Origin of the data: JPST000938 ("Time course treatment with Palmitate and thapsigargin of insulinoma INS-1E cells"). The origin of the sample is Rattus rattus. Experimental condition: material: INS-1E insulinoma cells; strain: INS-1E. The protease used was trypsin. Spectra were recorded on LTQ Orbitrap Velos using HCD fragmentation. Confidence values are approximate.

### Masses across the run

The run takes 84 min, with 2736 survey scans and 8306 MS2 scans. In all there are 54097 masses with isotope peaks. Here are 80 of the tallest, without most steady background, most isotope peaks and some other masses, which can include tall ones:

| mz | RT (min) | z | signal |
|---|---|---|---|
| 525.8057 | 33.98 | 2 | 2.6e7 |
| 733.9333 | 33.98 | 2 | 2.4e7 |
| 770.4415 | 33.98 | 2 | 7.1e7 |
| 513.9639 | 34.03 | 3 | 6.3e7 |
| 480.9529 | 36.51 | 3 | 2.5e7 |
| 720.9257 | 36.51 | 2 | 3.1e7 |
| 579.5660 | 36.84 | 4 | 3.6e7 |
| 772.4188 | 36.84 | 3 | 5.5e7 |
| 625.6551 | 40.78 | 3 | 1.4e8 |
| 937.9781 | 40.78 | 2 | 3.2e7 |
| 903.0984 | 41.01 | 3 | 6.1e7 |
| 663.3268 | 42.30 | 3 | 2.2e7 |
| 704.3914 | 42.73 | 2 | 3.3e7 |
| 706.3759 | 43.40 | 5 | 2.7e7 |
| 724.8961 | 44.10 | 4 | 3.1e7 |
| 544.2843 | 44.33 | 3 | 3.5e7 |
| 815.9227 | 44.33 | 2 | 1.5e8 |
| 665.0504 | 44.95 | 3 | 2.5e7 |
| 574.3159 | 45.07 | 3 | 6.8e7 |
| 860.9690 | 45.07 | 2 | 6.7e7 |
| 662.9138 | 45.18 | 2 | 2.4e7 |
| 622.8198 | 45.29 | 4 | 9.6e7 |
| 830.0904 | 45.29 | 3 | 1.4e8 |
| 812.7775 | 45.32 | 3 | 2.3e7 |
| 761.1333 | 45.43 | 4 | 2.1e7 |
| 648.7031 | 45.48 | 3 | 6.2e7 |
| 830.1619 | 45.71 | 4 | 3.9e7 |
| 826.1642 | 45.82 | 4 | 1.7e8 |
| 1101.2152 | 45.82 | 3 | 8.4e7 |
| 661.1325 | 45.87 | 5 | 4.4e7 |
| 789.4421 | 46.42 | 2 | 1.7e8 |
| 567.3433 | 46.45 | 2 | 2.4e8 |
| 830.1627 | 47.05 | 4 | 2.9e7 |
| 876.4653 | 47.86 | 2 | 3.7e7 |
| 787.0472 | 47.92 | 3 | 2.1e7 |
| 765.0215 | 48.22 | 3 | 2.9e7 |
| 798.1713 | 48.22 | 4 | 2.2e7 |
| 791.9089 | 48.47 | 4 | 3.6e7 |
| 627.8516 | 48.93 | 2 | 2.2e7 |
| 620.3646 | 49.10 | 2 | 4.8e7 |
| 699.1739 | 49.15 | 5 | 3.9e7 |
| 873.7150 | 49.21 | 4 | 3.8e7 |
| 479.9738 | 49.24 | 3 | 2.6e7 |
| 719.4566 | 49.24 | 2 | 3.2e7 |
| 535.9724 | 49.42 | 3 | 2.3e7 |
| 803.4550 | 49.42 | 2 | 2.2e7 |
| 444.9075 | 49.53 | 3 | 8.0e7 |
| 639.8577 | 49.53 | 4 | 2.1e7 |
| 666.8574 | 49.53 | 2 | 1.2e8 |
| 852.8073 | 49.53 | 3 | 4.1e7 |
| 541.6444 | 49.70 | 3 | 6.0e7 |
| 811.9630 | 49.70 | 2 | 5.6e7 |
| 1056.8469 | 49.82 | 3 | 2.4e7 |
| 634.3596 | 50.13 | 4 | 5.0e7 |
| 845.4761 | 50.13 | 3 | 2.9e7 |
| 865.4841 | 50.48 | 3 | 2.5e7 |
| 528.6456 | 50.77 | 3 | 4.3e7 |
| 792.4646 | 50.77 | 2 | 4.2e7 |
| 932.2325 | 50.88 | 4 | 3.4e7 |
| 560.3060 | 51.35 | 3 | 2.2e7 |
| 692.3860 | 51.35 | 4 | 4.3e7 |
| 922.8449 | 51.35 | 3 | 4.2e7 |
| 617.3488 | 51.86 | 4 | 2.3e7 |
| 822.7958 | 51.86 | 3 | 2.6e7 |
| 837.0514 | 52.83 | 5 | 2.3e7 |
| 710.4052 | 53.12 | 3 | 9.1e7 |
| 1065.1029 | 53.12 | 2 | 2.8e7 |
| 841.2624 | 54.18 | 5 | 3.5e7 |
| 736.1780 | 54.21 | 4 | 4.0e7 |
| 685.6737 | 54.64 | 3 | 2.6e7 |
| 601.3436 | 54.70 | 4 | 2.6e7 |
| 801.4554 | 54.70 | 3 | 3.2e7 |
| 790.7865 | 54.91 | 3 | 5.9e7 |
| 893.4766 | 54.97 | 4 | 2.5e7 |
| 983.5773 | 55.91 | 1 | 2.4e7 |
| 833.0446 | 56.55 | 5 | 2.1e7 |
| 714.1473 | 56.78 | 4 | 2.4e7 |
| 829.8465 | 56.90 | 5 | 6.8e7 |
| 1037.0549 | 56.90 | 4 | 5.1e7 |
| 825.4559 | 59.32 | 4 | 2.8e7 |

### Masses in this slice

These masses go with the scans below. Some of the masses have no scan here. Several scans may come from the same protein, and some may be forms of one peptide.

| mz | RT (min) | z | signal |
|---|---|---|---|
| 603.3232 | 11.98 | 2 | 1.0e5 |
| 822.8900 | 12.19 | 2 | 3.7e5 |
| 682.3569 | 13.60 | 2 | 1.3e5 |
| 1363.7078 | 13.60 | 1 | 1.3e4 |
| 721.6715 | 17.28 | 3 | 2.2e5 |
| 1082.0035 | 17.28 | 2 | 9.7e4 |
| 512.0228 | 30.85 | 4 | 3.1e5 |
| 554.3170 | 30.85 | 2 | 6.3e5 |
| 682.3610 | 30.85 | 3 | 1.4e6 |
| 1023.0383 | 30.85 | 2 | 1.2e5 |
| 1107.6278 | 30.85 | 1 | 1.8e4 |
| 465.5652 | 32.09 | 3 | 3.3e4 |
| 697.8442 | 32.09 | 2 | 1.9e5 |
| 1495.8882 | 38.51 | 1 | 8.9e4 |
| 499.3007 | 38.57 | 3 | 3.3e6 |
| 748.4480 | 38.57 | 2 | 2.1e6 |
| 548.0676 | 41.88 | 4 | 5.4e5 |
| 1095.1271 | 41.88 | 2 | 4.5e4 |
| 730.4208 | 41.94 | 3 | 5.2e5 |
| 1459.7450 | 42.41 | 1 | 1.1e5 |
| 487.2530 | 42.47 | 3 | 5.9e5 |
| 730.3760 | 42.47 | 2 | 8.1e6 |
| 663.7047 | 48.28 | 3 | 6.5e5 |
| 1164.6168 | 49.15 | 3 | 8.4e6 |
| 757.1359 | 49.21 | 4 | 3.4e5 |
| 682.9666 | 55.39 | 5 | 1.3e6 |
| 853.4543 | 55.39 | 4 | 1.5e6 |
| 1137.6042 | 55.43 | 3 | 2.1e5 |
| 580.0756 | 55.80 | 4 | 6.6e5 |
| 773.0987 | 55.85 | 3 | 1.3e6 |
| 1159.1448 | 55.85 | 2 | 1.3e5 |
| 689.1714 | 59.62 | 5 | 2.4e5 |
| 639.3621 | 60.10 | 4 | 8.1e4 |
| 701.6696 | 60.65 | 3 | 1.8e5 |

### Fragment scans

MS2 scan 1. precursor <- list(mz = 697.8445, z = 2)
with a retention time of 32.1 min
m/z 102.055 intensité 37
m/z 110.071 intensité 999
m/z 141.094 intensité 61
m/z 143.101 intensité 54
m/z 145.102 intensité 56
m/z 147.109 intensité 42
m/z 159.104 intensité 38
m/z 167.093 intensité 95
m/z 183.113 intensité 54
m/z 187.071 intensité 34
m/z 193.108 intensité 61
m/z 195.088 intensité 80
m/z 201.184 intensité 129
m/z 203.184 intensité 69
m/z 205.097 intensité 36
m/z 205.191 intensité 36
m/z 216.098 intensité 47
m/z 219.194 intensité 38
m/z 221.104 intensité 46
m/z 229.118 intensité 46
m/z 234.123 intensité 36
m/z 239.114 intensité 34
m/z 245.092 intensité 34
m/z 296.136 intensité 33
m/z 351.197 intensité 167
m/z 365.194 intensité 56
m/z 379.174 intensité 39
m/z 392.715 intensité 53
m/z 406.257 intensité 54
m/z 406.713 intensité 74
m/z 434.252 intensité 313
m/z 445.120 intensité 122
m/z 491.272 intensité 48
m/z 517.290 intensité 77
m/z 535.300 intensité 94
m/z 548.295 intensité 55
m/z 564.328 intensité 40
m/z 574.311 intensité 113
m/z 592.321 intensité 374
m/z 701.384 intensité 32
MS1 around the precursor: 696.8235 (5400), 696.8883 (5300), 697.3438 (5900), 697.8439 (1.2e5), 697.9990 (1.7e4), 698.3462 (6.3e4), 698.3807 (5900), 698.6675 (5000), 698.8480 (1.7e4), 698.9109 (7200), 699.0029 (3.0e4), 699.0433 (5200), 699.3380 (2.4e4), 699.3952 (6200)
Peak identities: b1 +(itraq8)-E (434.252), b2 +T (535.300), b3 +G (592.321), y2-H2O (229.118), b2-H2O (517.290), b3-H2O (574.311), b5-H2O^2 (406.713), a1 (406.257), a3 (564.328), int GH-CO (167.093), int GE (187.071), int GH (195.088), int FG (205.097), int TN (216.098), int HT-H2O (221.104), int HT (239.114), int TGH (296.136), E immonium (102.055), H immonium (110.071)
Proposed peptide: (itraq8)-ETGHTNFGEV
Estimated confidence: 90%
Other candidates: none in contention

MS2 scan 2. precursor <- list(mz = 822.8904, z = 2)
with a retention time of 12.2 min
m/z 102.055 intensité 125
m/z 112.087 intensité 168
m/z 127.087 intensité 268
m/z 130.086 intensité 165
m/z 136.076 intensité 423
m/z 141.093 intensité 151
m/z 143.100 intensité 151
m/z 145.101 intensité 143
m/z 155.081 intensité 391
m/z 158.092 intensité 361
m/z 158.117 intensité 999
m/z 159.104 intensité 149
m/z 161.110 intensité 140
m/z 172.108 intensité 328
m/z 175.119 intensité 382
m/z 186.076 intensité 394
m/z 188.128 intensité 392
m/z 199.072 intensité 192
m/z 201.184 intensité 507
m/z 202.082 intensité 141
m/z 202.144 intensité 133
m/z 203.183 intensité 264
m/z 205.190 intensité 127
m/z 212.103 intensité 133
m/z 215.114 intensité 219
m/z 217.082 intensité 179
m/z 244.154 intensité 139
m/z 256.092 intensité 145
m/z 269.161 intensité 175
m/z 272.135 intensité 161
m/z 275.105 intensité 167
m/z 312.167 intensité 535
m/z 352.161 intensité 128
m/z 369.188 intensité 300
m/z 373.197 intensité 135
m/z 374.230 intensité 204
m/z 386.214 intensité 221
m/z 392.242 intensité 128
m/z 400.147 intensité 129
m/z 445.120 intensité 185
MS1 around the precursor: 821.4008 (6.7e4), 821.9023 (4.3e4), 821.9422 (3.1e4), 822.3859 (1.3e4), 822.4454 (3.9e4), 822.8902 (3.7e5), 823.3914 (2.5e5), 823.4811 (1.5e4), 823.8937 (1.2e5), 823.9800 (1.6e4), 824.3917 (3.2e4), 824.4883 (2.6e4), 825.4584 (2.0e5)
Peak identities: y1 +R (175.119), y4 +GPG (386.214), b1 +(itraq8)-S (392.242), y1-NH3 (158.092), y2-NH3 (215.114), y3-NH3 (312.167), y4-NH3 (369.188), int SGG (202.082), int GPG (212.103), E immonium (102.055), R-NH3 immonium (112.087), Y immonium (136.076)
Proposed peptide: (itraq8)-SESGGSEYGTGPGR
Estimated confidence: 60%
Other candidates: none in contention

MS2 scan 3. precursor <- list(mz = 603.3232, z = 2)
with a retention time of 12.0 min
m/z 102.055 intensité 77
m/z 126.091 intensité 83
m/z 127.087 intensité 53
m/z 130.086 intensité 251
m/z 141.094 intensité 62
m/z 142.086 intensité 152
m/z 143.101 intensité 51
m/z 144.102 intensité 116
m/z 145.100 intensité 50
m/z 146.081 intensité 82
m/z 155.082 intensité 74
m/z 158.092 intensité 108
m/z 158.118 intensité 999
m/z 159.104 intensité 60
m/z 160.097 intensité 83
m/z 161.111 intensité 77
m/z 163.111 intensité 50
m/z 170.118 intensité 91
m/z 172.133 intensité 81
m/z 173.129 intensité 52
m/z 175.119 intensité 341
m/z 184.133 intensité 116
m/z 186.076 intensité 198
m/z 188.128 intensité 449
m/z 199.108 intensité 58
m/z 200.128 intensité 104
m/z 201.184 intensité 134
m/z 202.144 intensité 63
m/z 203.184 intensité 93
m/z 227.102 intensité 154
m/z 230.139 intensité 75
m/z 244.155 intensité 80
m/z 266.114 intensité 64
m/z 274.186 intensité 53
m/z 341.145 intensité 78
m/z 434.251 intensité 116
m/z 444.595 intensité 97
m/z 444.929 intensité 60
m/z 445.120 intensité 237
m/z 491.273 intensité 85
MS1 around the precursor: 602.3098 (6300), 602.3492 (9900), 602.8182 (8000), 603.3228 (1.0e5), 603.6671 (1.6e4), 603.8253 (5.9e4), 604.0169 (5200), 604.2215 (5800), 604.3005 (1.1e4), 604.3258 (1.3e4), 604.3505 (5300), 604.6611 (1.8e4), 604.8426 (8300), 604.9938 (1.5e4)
Peak identities: y1 +R (175.119), y2 +V (274.186), b1 +(itraq8)-E (434.251), b2 +G (491.273), y1-NH3 (158.092), E immonium (102.055)
Proposed peptide: (itraq8)-EGPENTVR
Estimated confidence: 90%
Other candidates: none in contention

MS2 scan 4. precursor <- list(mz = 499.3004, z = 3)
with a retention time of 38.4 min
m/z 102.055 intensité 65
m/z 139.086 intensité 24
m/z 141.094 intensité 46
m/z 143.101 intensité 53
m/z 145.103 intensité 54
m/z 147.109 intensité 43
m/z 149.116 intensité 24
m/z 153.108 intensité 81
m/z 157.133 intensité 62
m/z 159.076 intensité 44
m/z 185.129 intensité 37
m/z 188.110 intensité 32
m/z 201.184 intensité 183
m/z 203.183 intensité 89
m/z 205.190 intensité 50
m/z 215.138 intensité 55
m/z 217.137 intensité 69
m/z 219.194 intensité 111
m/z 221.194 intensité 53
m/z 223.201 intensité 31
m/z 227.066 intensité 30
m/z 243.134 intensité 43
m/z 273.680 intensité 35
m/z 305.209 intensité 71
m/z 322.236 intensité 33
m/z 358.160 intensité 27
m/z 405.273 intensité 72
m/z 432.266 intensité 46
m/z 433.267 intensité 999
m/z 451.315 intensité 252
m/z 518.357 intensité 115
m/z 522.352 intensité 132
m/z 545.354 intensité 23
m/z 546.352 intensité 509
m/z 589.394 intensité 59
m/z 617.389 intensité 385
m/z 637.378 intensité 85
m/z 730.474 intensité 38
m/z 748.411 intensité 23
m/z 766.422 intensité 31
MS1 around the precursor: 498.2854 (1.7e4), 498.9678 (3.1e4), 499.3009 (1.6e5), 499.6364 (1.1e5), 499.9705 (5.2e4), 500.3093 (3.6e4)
Peak identities: y1 +K(itraq8) (451.315), y2 +A (522.352), y3 +D (637.378), y4 +E (766.422), b1 +(itraq8)-Q (433.267), b2 +L (546.352), b3 +A (617.389), b4 +L (730.474), y4-H2O (748.411), a1 (405.273), a2 (518.357), a3 (589.394), int LA-CO (157.133), int LA (185.129), int LE-CO (215.138), int LE (243.134), int LED (358.160), E immonium (102.055), tag ion (305.209)
Proposed peptide: (itraq8)-QLALEDAK(itraq8)
Estimated confidence: 99%
Other candidates: none in contention

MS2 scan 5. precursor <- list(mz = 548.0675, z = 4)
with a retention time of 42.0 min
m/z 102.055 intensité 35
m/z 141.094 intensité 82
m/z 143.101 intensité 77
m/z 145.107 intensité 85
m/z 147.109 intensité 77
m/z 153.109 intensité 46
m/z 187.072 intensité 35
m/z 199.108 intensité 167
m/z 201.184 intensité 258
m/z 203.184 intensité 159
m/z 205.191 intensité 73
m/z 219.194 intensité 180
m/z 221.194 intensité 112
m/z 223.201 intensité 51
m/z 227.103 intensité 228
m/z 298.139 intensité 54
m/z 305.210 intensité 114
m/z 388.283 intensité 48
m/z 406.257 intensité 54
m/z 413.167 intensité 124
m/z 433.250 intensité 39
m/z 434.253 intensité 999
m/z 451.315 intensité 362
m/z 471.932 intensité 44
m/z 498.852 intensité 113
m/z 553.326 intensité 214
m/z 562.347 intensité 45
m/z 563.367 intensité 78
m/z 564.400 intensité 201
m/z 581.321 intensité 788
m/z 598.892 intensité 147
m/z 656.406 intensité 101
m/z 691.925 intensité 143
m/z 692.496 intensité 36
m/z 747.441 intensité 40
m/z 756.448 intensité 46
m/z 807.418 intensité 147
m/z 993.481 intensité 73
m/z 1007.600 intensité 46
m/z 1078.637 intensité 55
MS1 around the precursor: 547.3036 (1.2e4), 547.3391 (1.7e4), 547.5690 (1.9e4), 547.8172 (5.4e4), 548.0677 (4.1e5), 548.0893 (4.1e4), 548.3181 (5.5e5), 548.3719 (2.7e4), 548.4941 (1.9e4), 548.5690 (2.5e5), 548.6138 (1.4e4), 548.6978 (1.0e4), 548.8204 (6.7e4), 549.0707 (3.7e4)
Peak identities: y1 +K(itraq8) (451.315), y2 +L (564.400), y3^2 +K(itraq8) (498.852), y4^2 +E (563.367), y5^2 +A (598.892), y6^2 +D (656.406), y7^2 +A (691.925), y8^2 +E (756.448), b1 +(itraq8)-E (434.253), b2 +F (581.321), b4 +PE (807.418), b6 +AD (993.481), y8-H2O^2 (747.441), a1 (406.257), a2 (553.326), int AD (187.072), int PE-CO (199.108), int PE (227.103), int PEA (298.139), int PEAD (413.167), int EK(itraq8) (562.347), E immonium (102.055), tag ion (305.210)
Proposed peptide: (itraq8)-EFPEADAEK(itraq8)LK(itraq8)
Estimated confidence: 99%
Other candidates: none in contention

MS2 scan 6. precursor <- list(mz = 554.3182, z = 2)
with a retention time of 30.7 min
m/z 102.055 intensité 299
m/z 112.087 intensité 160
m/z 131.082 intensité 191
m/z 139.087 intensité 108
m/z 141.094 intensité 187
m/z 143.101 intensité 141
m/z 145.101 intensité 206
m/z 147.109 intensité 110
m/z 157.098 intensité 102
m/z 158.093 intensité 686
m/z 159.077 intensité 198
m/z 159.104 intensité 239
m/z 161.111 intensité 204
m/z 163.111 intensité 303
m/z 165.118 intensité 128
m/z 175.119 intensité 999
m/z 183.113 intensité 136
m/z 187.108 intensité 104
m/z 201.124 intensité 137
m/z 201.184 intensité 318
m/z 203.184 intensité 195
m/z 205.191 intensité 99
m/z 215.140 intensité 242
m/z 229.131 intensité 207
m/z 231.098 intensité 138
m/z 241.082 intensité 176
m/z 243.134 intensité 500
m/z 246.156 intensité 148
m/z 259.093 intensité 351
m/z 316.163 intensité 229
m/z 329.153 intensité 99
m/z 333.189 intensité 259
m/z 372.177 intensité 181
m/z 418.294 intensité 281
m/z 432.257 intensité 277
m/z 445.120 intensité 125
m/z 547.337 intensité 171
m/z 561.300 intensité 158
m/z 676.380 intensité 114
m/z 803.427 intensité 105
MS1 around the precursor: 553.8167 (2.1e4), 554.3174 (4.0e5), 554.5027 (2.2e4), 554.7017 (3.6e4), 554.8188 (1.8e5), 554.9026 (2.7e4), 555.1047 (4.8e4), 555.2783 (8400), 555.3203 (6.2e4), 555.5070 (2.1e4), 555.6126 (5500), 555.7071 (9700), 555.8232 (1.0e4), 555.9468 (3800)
Peak identities: y1 +R (175.119), y2 +A (246.156), y3 +S (333.189), y4 +V (432.257), y5 +E (561.300), b1 +(itraq8)-I (418.294), b2 +E (547.337), b3 +E (676.380), y1-NH3 (158.093), y2-NH3 (229.131), y3-NH3 (316.163), E immonium (102.055), R-NH3 immonium (112.087)
Proposed peptide: (itraq8)-IEEVSAR
Estimated confidence: 99%
Other candidates: none in contention

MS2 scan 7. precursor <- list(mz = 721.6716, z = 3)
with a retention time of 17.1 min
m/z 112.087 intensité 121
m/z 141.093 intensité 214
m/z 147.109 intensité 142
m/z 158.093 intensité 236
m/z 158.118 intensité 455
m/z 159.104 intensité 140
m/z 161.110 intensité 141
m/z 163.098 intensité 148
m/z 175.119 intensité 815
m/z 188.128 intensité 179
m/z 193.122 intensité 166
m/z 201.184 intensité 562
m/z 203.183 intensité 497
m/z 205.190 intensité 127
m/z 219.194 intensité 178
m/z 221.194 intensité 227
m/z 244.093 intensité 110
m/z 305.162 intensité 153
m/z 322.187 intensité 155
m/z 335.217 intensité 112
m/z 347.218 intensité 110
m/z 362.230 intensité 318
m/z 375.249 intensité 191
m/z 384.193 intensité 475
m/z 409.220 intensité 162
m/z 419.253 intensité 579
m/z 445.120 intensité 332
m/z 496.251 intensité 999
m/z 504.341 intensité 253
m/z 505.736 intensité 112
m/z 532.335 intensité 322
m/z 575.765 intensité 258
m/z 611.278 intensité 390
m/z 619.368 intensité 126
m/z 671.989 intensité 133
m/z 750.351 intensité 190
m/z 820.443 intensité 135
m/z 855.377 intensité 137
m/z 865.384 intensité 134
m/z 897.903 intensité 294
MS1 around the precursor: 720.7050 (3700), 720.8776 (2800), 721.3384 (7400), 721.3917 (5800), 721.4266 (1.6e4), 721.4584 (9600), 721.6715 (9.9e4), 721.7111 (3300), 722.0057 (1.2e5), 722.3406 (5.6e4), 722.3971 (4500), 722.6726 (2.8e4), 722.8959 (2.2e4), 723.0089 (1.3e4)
Peak identities: y1 +R (175.119), y2 +F (322.187), y3 +S (409.220), y4 +S (496.251), y5 +D (611.278), y6^2 +R (384.193), y8^2 +QD (505.736), b1 +(itraq8)-G (362.230), b2 +G (419.253), b3 +I (532.335), b4 +S (619.368), b7 +SGG (820.443), y1-NH3 (158.093), y2-NH3 (305.162), y6-NH3 (750.351), y7-NH3 (865.384), a3 (504.341), int QD (244.093), R-NH3 immonium (112.087)
Proposed peptide: (itraq8)-GGISSGGEGM(ox)QDRDSSFR
Estimated confidence: 99%
Other candidates: none in contention

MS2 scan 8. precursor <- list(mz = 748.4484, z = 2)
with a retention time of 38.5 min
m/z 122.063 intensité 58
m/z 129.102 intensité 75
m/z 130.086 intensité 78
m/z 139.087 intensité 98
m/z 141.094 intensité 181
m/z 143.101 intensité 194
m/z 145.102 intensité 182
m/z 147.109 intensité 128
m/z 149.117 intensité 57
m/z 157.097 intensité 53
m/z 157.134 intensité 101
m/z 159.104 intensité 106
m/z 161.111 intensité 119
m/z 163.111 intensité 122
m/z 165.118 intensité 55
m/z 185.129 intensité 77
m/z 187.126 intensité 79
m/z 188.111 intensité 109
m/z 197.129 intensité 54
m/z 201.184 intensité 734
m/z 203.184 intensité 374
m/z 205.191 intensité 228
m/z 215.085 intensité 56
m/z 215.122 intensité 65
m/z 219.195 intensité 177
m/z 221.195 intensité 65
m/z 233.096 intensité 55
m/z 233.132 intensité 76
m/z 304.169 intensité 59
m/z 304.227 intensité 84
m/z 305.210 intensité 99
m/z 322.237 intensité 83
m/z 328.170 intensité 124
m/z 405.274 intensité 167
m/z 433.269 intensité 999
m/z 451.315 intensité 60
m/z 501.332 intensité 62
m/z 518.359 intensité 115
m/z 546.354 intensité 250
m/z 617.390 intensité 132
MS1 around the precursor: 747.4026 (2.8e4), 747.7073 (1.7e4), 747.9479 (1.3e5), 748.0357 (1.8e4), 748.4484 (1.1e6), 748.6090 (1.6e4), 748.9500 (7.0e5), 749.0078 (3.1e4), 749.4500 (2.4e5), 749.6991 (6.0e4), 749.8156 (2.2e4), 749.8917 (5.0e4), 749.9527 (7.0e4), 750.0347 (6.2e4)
Same neutral mass as scan 4, at another charge and at about the same time. Recurring here: that scan's b1, b2, b3 and y1.
Peak identities: y1 +K(itraq8) (451.315), b1 +(itraq8)-Q (433.269), b2 +L (546.354), b3 +A (617.390), a1 (405.274), a2 (518.359), tag ion (305.210)
Proposed peptide: (itraq8)-QLALEDAK(itraq8)
Estimated confidence: 95%
Other candidates: none in contention

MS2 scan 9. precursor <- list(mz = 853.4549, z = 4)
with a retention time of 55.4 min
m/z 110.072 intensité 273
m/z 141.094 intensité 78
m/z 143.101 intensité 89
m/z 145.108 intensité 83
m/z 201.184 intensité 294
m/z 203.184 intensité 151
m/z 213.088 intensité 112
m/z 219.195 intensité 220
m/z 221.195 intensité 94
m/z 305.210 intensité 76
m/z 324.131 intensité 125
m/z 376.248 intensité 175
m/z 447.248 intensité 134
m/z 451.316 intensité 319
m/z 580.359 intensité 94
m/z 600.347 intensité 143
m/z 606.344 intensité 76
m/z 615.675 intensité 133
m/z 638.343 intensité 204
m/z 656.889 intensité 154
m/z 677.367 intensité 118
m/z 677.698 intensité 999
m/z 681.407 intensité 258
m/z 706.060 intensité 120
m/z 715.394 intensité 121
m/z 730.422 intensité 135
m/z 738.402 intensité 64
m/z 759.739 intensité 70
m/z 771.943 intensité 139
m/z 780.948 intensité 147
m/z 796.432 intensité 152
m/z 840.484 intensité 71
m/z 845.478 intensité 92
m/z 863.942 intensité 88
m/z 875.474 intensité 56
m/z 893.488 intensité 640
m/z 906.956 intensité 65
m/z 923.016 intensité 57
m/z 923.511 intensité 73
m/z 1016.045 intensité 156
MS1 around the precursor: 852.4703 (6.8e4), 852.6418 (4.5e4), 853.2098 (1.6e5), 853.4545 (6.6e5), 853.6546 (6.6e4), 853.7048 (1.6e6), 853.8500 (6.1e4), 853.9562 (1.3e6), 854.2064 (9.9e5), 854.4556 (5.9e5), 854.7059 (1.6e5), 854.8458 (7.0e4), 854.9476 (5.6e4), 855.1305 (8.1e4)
Peak identities: y1 +K(itraq8) (451.316), y2 +E (580.359), y3 +T (681.407), y4 +D (796.432), y5 +P (893.488), y5^2 (447.248), b1 +(itraq8)-A (376.248), b3 +FD (638.343), b5^2 +EK(itraq8) (600.347), b6^2 +L (656.889), b7^2 +F (730.422), b8^2 +T (780.948), b10^2 +FH (923.016), b10^3 (615.675), b12^2 +AD (1016.045), b12^3 (677.698), b13^3 +I (715.394), y5-H2O (875.474), b8-H2O^2 (771.943), b9-H2O^2 (845.478), int PD (213.088), int HAD (324.131), H immonium (110.072), tag ion (305.210), b10^2 iso1 (923.511)
Proposed peptide: (itraq8)-AFDEK(itraq8)LFTFHADIC(cam)TLPDTEK(itraq8)
Estimated confidence: 99%
Other candidates: none in contention

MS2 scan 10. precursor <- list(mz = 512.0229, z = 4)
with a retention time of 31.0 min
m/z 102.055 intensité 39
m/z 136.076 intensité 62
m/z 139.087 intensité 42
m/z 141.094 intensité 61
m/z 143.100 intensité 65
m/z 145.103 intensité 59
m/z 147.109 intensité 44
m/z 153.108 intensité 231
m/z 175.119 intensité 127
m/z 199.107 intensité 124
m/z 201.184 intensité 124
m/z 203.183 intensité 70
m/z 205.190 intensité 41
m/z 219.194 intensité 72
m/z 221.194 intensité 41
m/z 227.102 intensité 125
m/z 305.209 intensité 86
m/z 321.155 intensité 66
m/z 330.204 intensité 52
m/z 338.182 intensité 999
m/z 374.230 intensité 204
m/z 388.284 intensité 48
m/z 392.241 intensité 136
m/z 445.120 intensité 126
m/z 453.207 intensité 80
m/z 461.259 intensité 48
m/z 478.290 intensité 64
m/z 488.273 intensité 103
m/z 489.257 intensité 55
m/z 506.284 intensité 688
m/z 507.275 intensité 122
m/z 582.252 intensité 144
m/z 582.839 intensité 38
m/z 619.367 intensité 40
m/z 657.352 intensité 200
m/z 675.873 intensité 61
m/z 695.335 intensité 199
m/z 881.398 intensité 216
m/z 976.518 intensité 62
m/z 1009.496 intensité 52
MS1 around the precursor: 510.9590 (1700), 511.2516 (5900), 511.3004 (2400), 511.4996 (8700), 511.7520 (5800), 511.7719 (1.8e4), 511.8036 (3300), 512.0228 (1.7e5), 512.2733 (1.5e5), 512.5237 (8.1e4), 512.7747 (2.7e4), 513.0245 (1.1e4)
Peak identities: y1 +R (175.119), y2 +Y (338.182), y3 +D (453.207), y3^2 (227.102), y4 +E (582.252), y5 +I (695.335), y7 +GE (881.398), y8^2 +K(itraq8) (657.352), b1 +(itraq8)-S (392.241), b2 +N (506.284), b5^2 +PEK(itraq8) (582.839), b7^2 +GE (675.873), y2-NH3 (321.155), b2-H2O (488.273), b2-NH3 (489.257), a2 (478.290), int EK(itraq8)G (619.367), E immonium (102.055), Y immonium (136.076), tag ion (305.209)
Proposed peptide: (itraq8)-SNPEK(itraq8)GEIEDYR
Estimated confidence: 99%
Other candidates: none in contention

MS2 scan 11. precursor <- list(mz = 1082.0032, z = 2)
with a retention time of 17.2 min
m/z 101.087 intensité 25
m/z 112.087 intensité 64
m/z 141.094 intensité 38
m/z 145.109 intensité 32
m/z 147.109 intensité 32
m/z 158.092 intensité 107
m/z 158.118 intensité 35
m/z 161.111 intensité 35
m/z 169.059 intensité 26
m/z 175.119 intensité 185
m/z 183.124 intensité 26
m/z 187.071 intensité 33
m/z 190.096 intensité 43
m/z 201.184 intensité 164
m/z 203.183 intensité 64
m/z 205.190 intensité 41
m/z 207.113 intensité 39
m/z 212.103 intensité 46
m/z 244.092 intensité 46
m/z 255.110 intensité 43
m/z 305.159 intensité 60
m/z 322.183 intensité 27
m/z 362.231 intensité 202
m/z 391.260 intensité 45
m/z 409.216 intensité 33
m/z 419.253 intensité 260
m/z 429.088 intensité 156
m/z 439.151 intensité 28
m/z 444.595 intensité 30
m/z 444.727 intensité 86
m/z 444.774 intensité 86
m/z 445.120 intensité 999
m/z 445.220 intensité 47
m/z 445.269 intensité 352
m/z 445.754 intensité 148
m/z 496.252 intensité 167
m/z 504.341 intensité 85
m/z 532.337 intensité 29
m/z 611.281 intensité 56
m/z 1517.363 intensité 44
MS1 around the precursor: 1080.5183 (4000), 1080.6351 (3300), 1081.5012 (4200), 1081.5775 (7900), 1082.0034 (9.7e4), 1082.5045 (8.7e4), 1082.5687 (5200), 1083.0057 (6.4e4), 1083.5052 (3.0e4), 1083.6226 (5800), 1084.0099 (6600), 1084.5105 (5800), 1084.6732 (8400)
Same neutral mass as scan 7, at another charge and at about the same time. Shared peaks include scan 7's b1, b2, b3, y1, y2, y3, y4 and y5.
Peak identities: y1 +R (175.119), y2 +F (322.183), y3 +S (409.216), y4 +S (496.252), y5 +D (611.281), b1 +(itraq8)-G (362.231), b2 +G (419.253), b3 +I (532.337), y1-NH3 (158.092), y2-NH3 (305.159), a2 (391.260), a3 (504.341), int GGE (244.092), R-NH3 immonium (112.087)
Proposed peptide: (itraq8)-GGISSGGEGM(ox)QDRDSSFR
Estimated confidence: 90%
Other candidates: none in contention

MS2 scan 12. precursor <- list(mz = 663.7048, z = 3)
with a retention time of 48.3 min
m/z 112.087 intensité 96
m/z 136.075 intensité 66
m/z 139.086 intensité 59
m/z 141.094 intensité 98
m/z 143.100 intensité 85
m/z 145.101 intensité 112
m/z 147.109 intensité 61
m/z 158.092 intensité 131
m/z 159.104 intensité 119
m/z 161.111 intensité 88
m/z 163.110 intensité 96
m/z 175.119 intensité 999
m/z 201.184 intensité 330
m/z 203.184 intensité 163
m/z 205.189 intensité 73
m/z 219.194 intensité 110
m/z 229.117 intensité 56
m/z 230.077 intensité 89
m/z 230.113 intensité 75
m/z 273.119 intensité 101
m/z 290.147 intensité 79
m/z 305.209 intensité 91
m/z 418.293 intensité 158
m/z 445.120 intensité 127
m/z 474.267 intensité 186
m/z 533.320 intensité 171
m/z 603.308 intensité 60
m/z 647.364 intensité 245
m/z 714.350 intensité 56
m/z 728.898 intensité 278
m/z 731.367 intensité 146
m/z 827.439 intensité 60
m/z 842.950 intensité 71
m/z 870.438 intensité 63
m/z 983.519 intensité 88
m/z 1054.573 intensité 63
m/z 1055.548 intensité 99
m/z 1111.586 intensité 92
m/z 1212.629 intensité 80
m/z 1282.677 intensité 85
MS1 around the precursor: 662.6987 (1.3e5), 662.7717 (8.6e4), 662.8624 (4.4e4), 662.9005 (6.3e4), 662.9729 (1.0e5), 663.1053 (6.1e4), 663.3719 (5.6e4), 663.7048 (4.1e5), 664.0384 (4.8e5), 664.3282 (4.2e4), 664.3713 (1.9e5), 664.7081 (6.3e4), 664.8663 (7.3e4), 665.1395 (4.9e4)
Peak identities: y1 +R (175.119), y2 +D (290.147), y4 +AI (474.267), y5 +E (603.308), y6 +Q (731.367), y14^2 (728.898), b1 +(itraq8)-I (418.293), b2 +D (533.320), b4 +GG (647.364), y1-NH3 (158.092), y2-NH3 (273.119), y6-NH3 (714.350), y7-NH3 (870.438), y8-NH3 (983.519), y9-NH3 (1054.573), y10-NH3 (1111.586), y11-NH3 (1212.629), int ID (229.117), int DGG (230.077), int TGA (230.113), R-NH3 immonium (112.087), tag ion (305.209)
Proposed peptide: (itraq8)-IDGGITGALRQEAIDR
Estimated confidence: 99%
Other candidates: none in contention

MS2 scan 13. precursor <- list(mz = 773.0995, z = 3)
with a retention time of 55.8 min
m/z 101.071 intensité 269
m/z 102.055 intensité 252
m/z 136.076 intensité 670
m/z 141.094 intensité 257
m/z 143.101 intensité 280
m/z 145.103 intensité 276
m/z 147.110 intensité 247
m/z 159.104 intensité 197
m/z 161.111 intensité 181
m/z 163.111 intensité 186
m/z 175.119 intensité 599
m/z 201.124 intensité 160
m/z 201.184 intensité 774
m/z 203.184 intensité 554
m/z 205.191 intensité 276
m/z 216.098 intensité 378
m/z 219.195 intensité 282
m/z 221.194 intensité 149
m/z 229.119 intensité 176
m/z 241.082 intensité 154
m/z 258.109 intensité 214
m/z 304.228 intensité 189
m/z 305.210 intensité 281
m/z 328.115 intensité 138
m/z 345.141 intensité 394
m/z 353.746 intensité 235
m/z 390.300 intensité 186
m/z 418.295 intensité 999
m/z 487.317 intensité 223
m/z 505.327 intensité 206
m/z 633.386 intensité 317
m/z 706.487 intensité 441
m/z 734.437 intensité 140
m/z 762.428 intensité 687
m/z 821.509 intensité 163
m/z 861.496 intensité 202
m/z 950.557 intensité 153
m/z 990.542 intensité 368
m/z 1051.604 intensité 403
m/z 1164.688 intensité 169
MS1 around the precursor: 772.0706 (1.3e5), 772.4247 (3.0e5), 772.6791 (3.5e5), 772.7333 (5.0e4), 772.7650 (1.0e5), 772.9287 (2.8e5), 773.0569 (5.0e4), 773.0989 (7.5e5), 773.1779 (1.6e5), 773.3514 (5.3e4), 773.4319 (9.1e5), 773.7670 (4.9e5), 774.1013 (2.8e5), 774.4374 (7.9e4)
Peak identities: y1 +R (175.119), y3 +VK(itraq8) (706.487), y3^2 (353.746), y4 +D (821.509), y5 +E (950.557), y6 +T (1051.604), y7 +L (1164.688), b1 +(itraq8)-L (418.295), b2 +S (505.327), b3 +Q (633.386), b4 +E (762.428), b5 +V (861.496), b6 +E (990.542), b2-H2O (487.317), a1 (390.300), a4 (734.437), int EV-CO (201.124), int SQ (216.098), int EV (229.119), int QE (258.109), int SQE (345.141), Q immonium (101.071), E immonium (102.055), Y immonium (136.076), tag ion (305.210)
Proposed peptide: (itraq8)-LSQEVEYLTEDVK(itraq8)R
Estimated confidence: 99%
Other candidates: none in contention

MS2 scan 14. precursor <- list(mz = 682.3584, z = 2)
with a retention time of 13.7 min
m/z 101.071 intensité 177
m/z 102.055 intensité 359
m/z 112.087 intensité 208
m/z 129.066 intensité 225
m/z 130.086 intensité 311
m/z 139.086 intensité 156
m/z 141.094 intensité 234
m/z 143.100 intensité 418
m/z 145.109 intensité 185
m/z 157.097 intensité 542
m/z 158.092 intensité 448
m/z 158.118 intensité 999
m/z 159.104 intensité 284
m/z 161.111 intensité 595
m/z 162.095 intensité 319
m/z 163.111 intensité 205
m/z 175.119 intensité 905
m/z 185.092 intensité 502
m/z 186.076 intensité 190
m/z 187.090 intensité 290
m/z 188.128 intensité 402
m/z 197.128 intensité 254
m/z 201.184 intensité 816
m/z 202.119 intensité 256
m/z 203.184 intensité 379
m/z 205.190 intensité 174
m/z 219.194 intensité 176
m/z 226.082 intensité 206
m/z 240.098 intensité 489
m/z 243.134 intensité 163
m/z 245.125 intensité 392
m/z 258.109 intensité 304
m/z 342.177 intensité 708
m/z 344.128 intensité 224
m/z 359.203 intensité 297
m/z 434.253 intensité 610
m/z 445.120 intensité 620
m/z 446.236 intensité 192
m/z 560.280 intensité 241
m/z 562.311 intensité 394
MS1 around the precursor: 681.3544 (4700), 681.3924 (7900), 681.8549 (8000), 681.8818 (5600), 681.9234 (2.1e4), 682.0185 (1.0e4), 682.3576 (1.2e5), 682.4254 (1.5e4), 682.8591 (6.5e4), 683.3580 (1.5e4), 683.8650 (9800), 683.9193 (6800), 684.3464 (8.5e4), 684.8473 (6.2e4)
Peak identities: y1 +R (175.119), y3 +PS (359.203), y4 +S (446.236), y5 +N (560.280), b1 +(itraq8)-E (434.253), b2 +Q (562.311), y1-NH3 (158.092), y2-NH3 (245.125), y3-NH3 (342.177), Q immonium (101.071), E immonium (102.055), R-NH3 immonium (112.087)
Proposed peptide: (itraq8)-EQLENSPSR
Estimated confidence: 99%
Other candidates: none in contention

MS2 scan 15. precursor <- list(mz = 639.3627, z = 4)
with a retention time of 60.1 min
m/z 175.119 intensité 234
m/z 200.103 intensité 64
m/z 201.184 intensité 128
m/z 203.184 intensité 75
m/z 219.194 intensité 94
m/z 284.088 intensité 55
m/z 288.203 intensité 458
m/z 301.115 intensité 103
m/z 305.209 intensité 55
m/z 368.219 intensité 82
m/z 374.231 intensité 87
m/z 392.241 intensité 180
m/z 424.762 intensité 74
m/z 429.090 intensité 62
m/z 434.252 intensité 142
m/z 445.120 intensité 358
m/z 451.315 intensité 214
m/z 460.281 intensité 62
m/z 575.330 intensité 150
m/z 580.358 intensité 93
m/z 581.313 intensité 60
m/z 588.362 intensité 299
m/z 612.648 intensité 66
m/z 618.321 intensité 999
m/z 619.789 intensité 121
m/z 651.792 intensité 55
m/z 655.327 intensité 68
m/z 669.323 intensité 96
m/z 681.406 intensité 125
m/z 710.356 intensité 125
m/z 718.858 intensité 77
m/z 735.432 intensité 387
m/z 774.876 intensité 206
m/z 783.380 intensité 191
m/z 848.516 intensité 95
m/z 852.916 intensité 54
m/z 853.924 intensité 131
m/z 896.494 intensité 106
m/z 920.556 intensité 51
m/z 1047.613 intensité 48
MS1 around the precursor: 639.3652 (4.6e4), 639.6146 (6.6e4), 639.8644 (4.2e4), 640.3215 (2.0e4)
Peak identities: y1 +K(itraq8) (451.315), y2 +E (580.358), y3 +T (681.406), y5 +SQ (896.494), b1 +(itraq8)-S (392.241), b3 +PV (588.362), b4 +F (735.432), b5 +I (848.516), b7 +AQ (1047.613), int GQD (301.115), tag ion (305.209)
Proposed peptide: (itraq8)-SPVFIAQVGQDLVSQTEK(itraq8)
Estimated confidence: 99%
Other candidates: none in contention

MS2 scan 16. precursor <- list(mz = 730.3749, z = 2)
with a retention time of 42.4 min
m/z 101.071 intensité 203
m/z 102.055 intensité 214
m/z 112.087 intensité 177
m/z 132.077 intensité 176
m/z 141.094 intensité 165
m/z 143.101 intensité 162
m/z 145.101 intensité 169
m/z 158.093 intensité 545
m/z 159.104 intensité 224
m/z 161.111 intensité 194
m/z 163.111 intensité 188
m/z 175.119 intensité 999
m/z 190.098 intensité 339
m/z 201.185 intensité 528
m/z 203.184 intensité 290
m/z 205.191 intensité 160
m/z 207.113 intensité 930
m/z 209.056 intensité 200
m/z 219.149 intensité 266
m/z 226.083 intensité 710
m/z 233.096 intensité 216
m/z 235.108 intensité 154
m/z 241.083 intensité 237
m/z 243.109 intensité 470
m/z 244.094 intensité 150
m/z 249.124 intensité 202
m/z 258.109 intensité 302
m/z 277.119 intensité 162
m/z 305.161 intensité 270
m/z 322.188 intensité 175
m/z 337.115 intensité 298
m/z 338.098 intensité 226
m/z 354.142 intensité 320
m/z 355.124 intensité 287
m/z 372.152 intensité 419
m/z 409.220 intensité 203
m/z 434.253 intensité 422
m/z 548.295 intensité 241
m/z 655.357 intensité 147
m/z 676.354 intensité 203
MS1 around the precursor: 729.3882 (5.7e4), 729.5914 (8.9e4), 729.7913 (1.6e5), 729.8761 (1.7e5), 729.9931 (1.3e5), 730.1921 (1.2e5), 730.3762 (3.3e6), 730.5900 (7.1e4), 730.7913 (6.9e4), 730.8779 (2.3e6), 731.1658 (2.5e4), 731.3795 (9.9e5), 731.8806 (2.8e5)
Peak identities: y1 +R (175.119), y2 +F (322.188), y3 +S (409.220), y5 +FV (655.357), b1 +(itraq8)-E (434.253), b2 +N (548.295), b3 +Q (676.354), y1-NH3 (158.093), y2-NH3 (305.161), int NQE-H2O (354.142), int NQE (372.152), Q immonium (101.071), E immonium (102.055), R-NH3 immonium (112.087)
Proposed peptide: (itraq8)-ENQEFVSFR
Estimated confidence: 99%
Other candidates: none in contention

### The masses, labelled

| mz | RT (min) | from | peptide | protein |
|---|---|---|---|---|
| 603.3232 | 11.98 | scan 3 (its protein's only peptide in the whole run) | (itraq8)-EGPENTVR | Aspscr1 (rests on one peptide) |
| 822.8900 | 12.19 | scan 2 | (itraq8)-SESGGSEYGTGPGR (uncertain) | Chd3, if the peptide is right |
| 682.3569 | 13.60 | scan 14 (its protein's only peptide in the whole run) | (itraq8)-EQLENSPSR | Ccnt1 (rests on one peptide) |
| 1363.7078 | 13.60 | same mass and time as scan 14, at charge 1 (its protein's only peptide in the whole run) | (itraq8)-EQLENSPSR | Ccnt1 (rests on one peptide) |
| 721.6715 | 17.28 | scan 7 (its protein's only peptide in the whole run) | (itraq8)-GGISSGGEGM(ox)QDRDSSFR | Akap8 (rests on one peptide) |
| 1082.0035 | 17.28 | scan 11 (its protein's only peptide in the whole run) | (itraq8)-GGISSGGEGM(ox)QDRDSSFR | Akap8 (rests on one peptide) |
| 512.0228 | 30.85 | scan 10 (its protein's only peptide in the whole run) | (itraq8)-SNPEK(itraq8)GEIEDYR | Pnpt1 (rests on one peptide) |
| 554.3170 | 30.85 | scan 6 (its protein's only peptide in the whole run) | (itraq8)-IEEVSAR | Lig1 (rests on one peptide) |
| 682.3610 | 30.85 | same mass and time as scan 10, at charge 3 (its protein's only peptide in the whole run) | (itraq8)-SNPEK(itraq8)GEIEDYR | Pnpt1 (rests on one peptide) |
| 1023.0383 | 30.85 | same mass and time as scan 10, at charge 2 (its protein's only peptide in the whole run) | (itraq8)-SNPEK(itraq8)GEIEDYR | Pnpt1 (rests on one peptide) |
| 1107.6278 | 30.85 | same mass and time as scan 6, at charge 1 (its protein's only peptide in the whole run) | (itraq8)-IEEVSAR | Lig1 (rests on one peptide) |
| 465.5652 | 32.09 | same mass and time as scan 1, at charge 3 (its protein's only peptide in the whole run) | (itraq8)-ETGHTNFGEV | Yod1 (rests on one peptide) |
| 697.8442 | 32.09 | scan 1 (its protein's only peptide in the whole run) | (itraq8)-ETGHTNFGEV | Yod1 (rests on one peptide) |
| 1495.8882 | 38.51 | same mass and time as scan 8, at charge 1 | (itraq8)-QLALEDAK(itraq8) | Larp1 |
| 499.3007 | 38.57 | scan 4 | (itraq8)-QLALEDAK(itraq8) | Larp1 |
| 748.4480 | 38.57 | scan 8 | (itraq8)-QLALEDAK(itraq8) | Larp1 |
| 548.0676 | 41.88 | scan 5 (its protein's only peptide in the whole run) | (itraq8)-EFPEADAEK(itraq8)LK(itraq8) | Kmt2d (rests on one peptide) |
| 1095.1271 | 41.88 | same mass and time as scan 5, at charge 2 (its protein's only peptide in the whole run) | (itraq8)-EFPEADAEK(itraq8)LK(itraq8) | Kmt2d (rests on one peptide) |
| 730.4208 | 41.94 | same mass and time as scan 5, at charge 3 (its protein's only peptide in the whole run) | (itraq8)-EFPEADAEK(itraq8)LK(itraq8) | Kmt2d (rests on one peptide) |
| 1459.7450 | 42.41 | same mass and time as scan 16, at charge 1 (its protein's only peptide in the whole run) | (itraq8)-ENQEFVSFR | Nipsnap2 (rests on one peptide) |
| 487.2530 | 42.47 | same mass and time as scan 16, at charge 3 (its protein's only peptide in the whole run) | (itraq8)-ENQEFVSFR | Nipsnap2 (rests on one peptide) |
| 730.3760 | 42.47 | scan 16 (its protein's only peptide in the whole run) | (itraq8)-ENQEFVSFR | Nipsnap2 (rests on one peptide) |
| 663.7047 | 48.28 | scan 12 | (itraq8)-IDGGITGALRQEAIDR | Chd3 |
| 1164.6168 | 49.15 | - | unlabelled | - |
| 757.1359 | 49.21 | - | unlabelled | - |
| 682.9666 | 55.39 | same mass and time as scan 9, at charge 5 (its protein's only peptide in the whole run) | (itraq8)-AFDEK(itraq8)LFTFHADIC(cam)TLPDTEK(itraq8) | ALB of Bos taurus, a contaminant (rests on one peptide) |
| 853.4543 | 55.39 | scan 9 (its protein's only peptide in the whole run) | (itraq8)-AFDEK(itraq8)LFTFHADIC(cam)TLPDTEK(itraq8) | ALB of Bos taurus, a contaminant (rests on one peptide) |
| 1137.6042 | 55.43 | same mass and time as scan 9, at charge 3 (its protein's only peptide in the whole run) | (itraq8)-AFDEK(itraq8)LFTFHADIC(cam)TLPDTEK(itraq8) | ALB of Bos taurus, a contaminant (rests on one peptide) |
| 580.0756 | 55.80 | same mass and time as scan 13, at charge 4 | (itraq8)-LSQEVEYLTEDVK(itraq8)R | Tpr |
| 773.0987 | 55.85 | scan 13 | (itraq8)-LSQEVEYLTEDVK(itraq8)R | Tpr |
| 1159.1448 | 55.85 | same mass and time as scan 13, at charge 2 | (itraq8)-LSQEVEYLTEDVK(itraq8)R | Tpr |
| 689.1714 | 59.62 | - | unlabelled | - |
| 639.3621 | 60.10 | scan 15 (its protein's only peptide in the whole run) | (itraq8)-SPVFIAQVGQDLVSQTEK(itraq8) | Grk5 (rests on one peptide) |
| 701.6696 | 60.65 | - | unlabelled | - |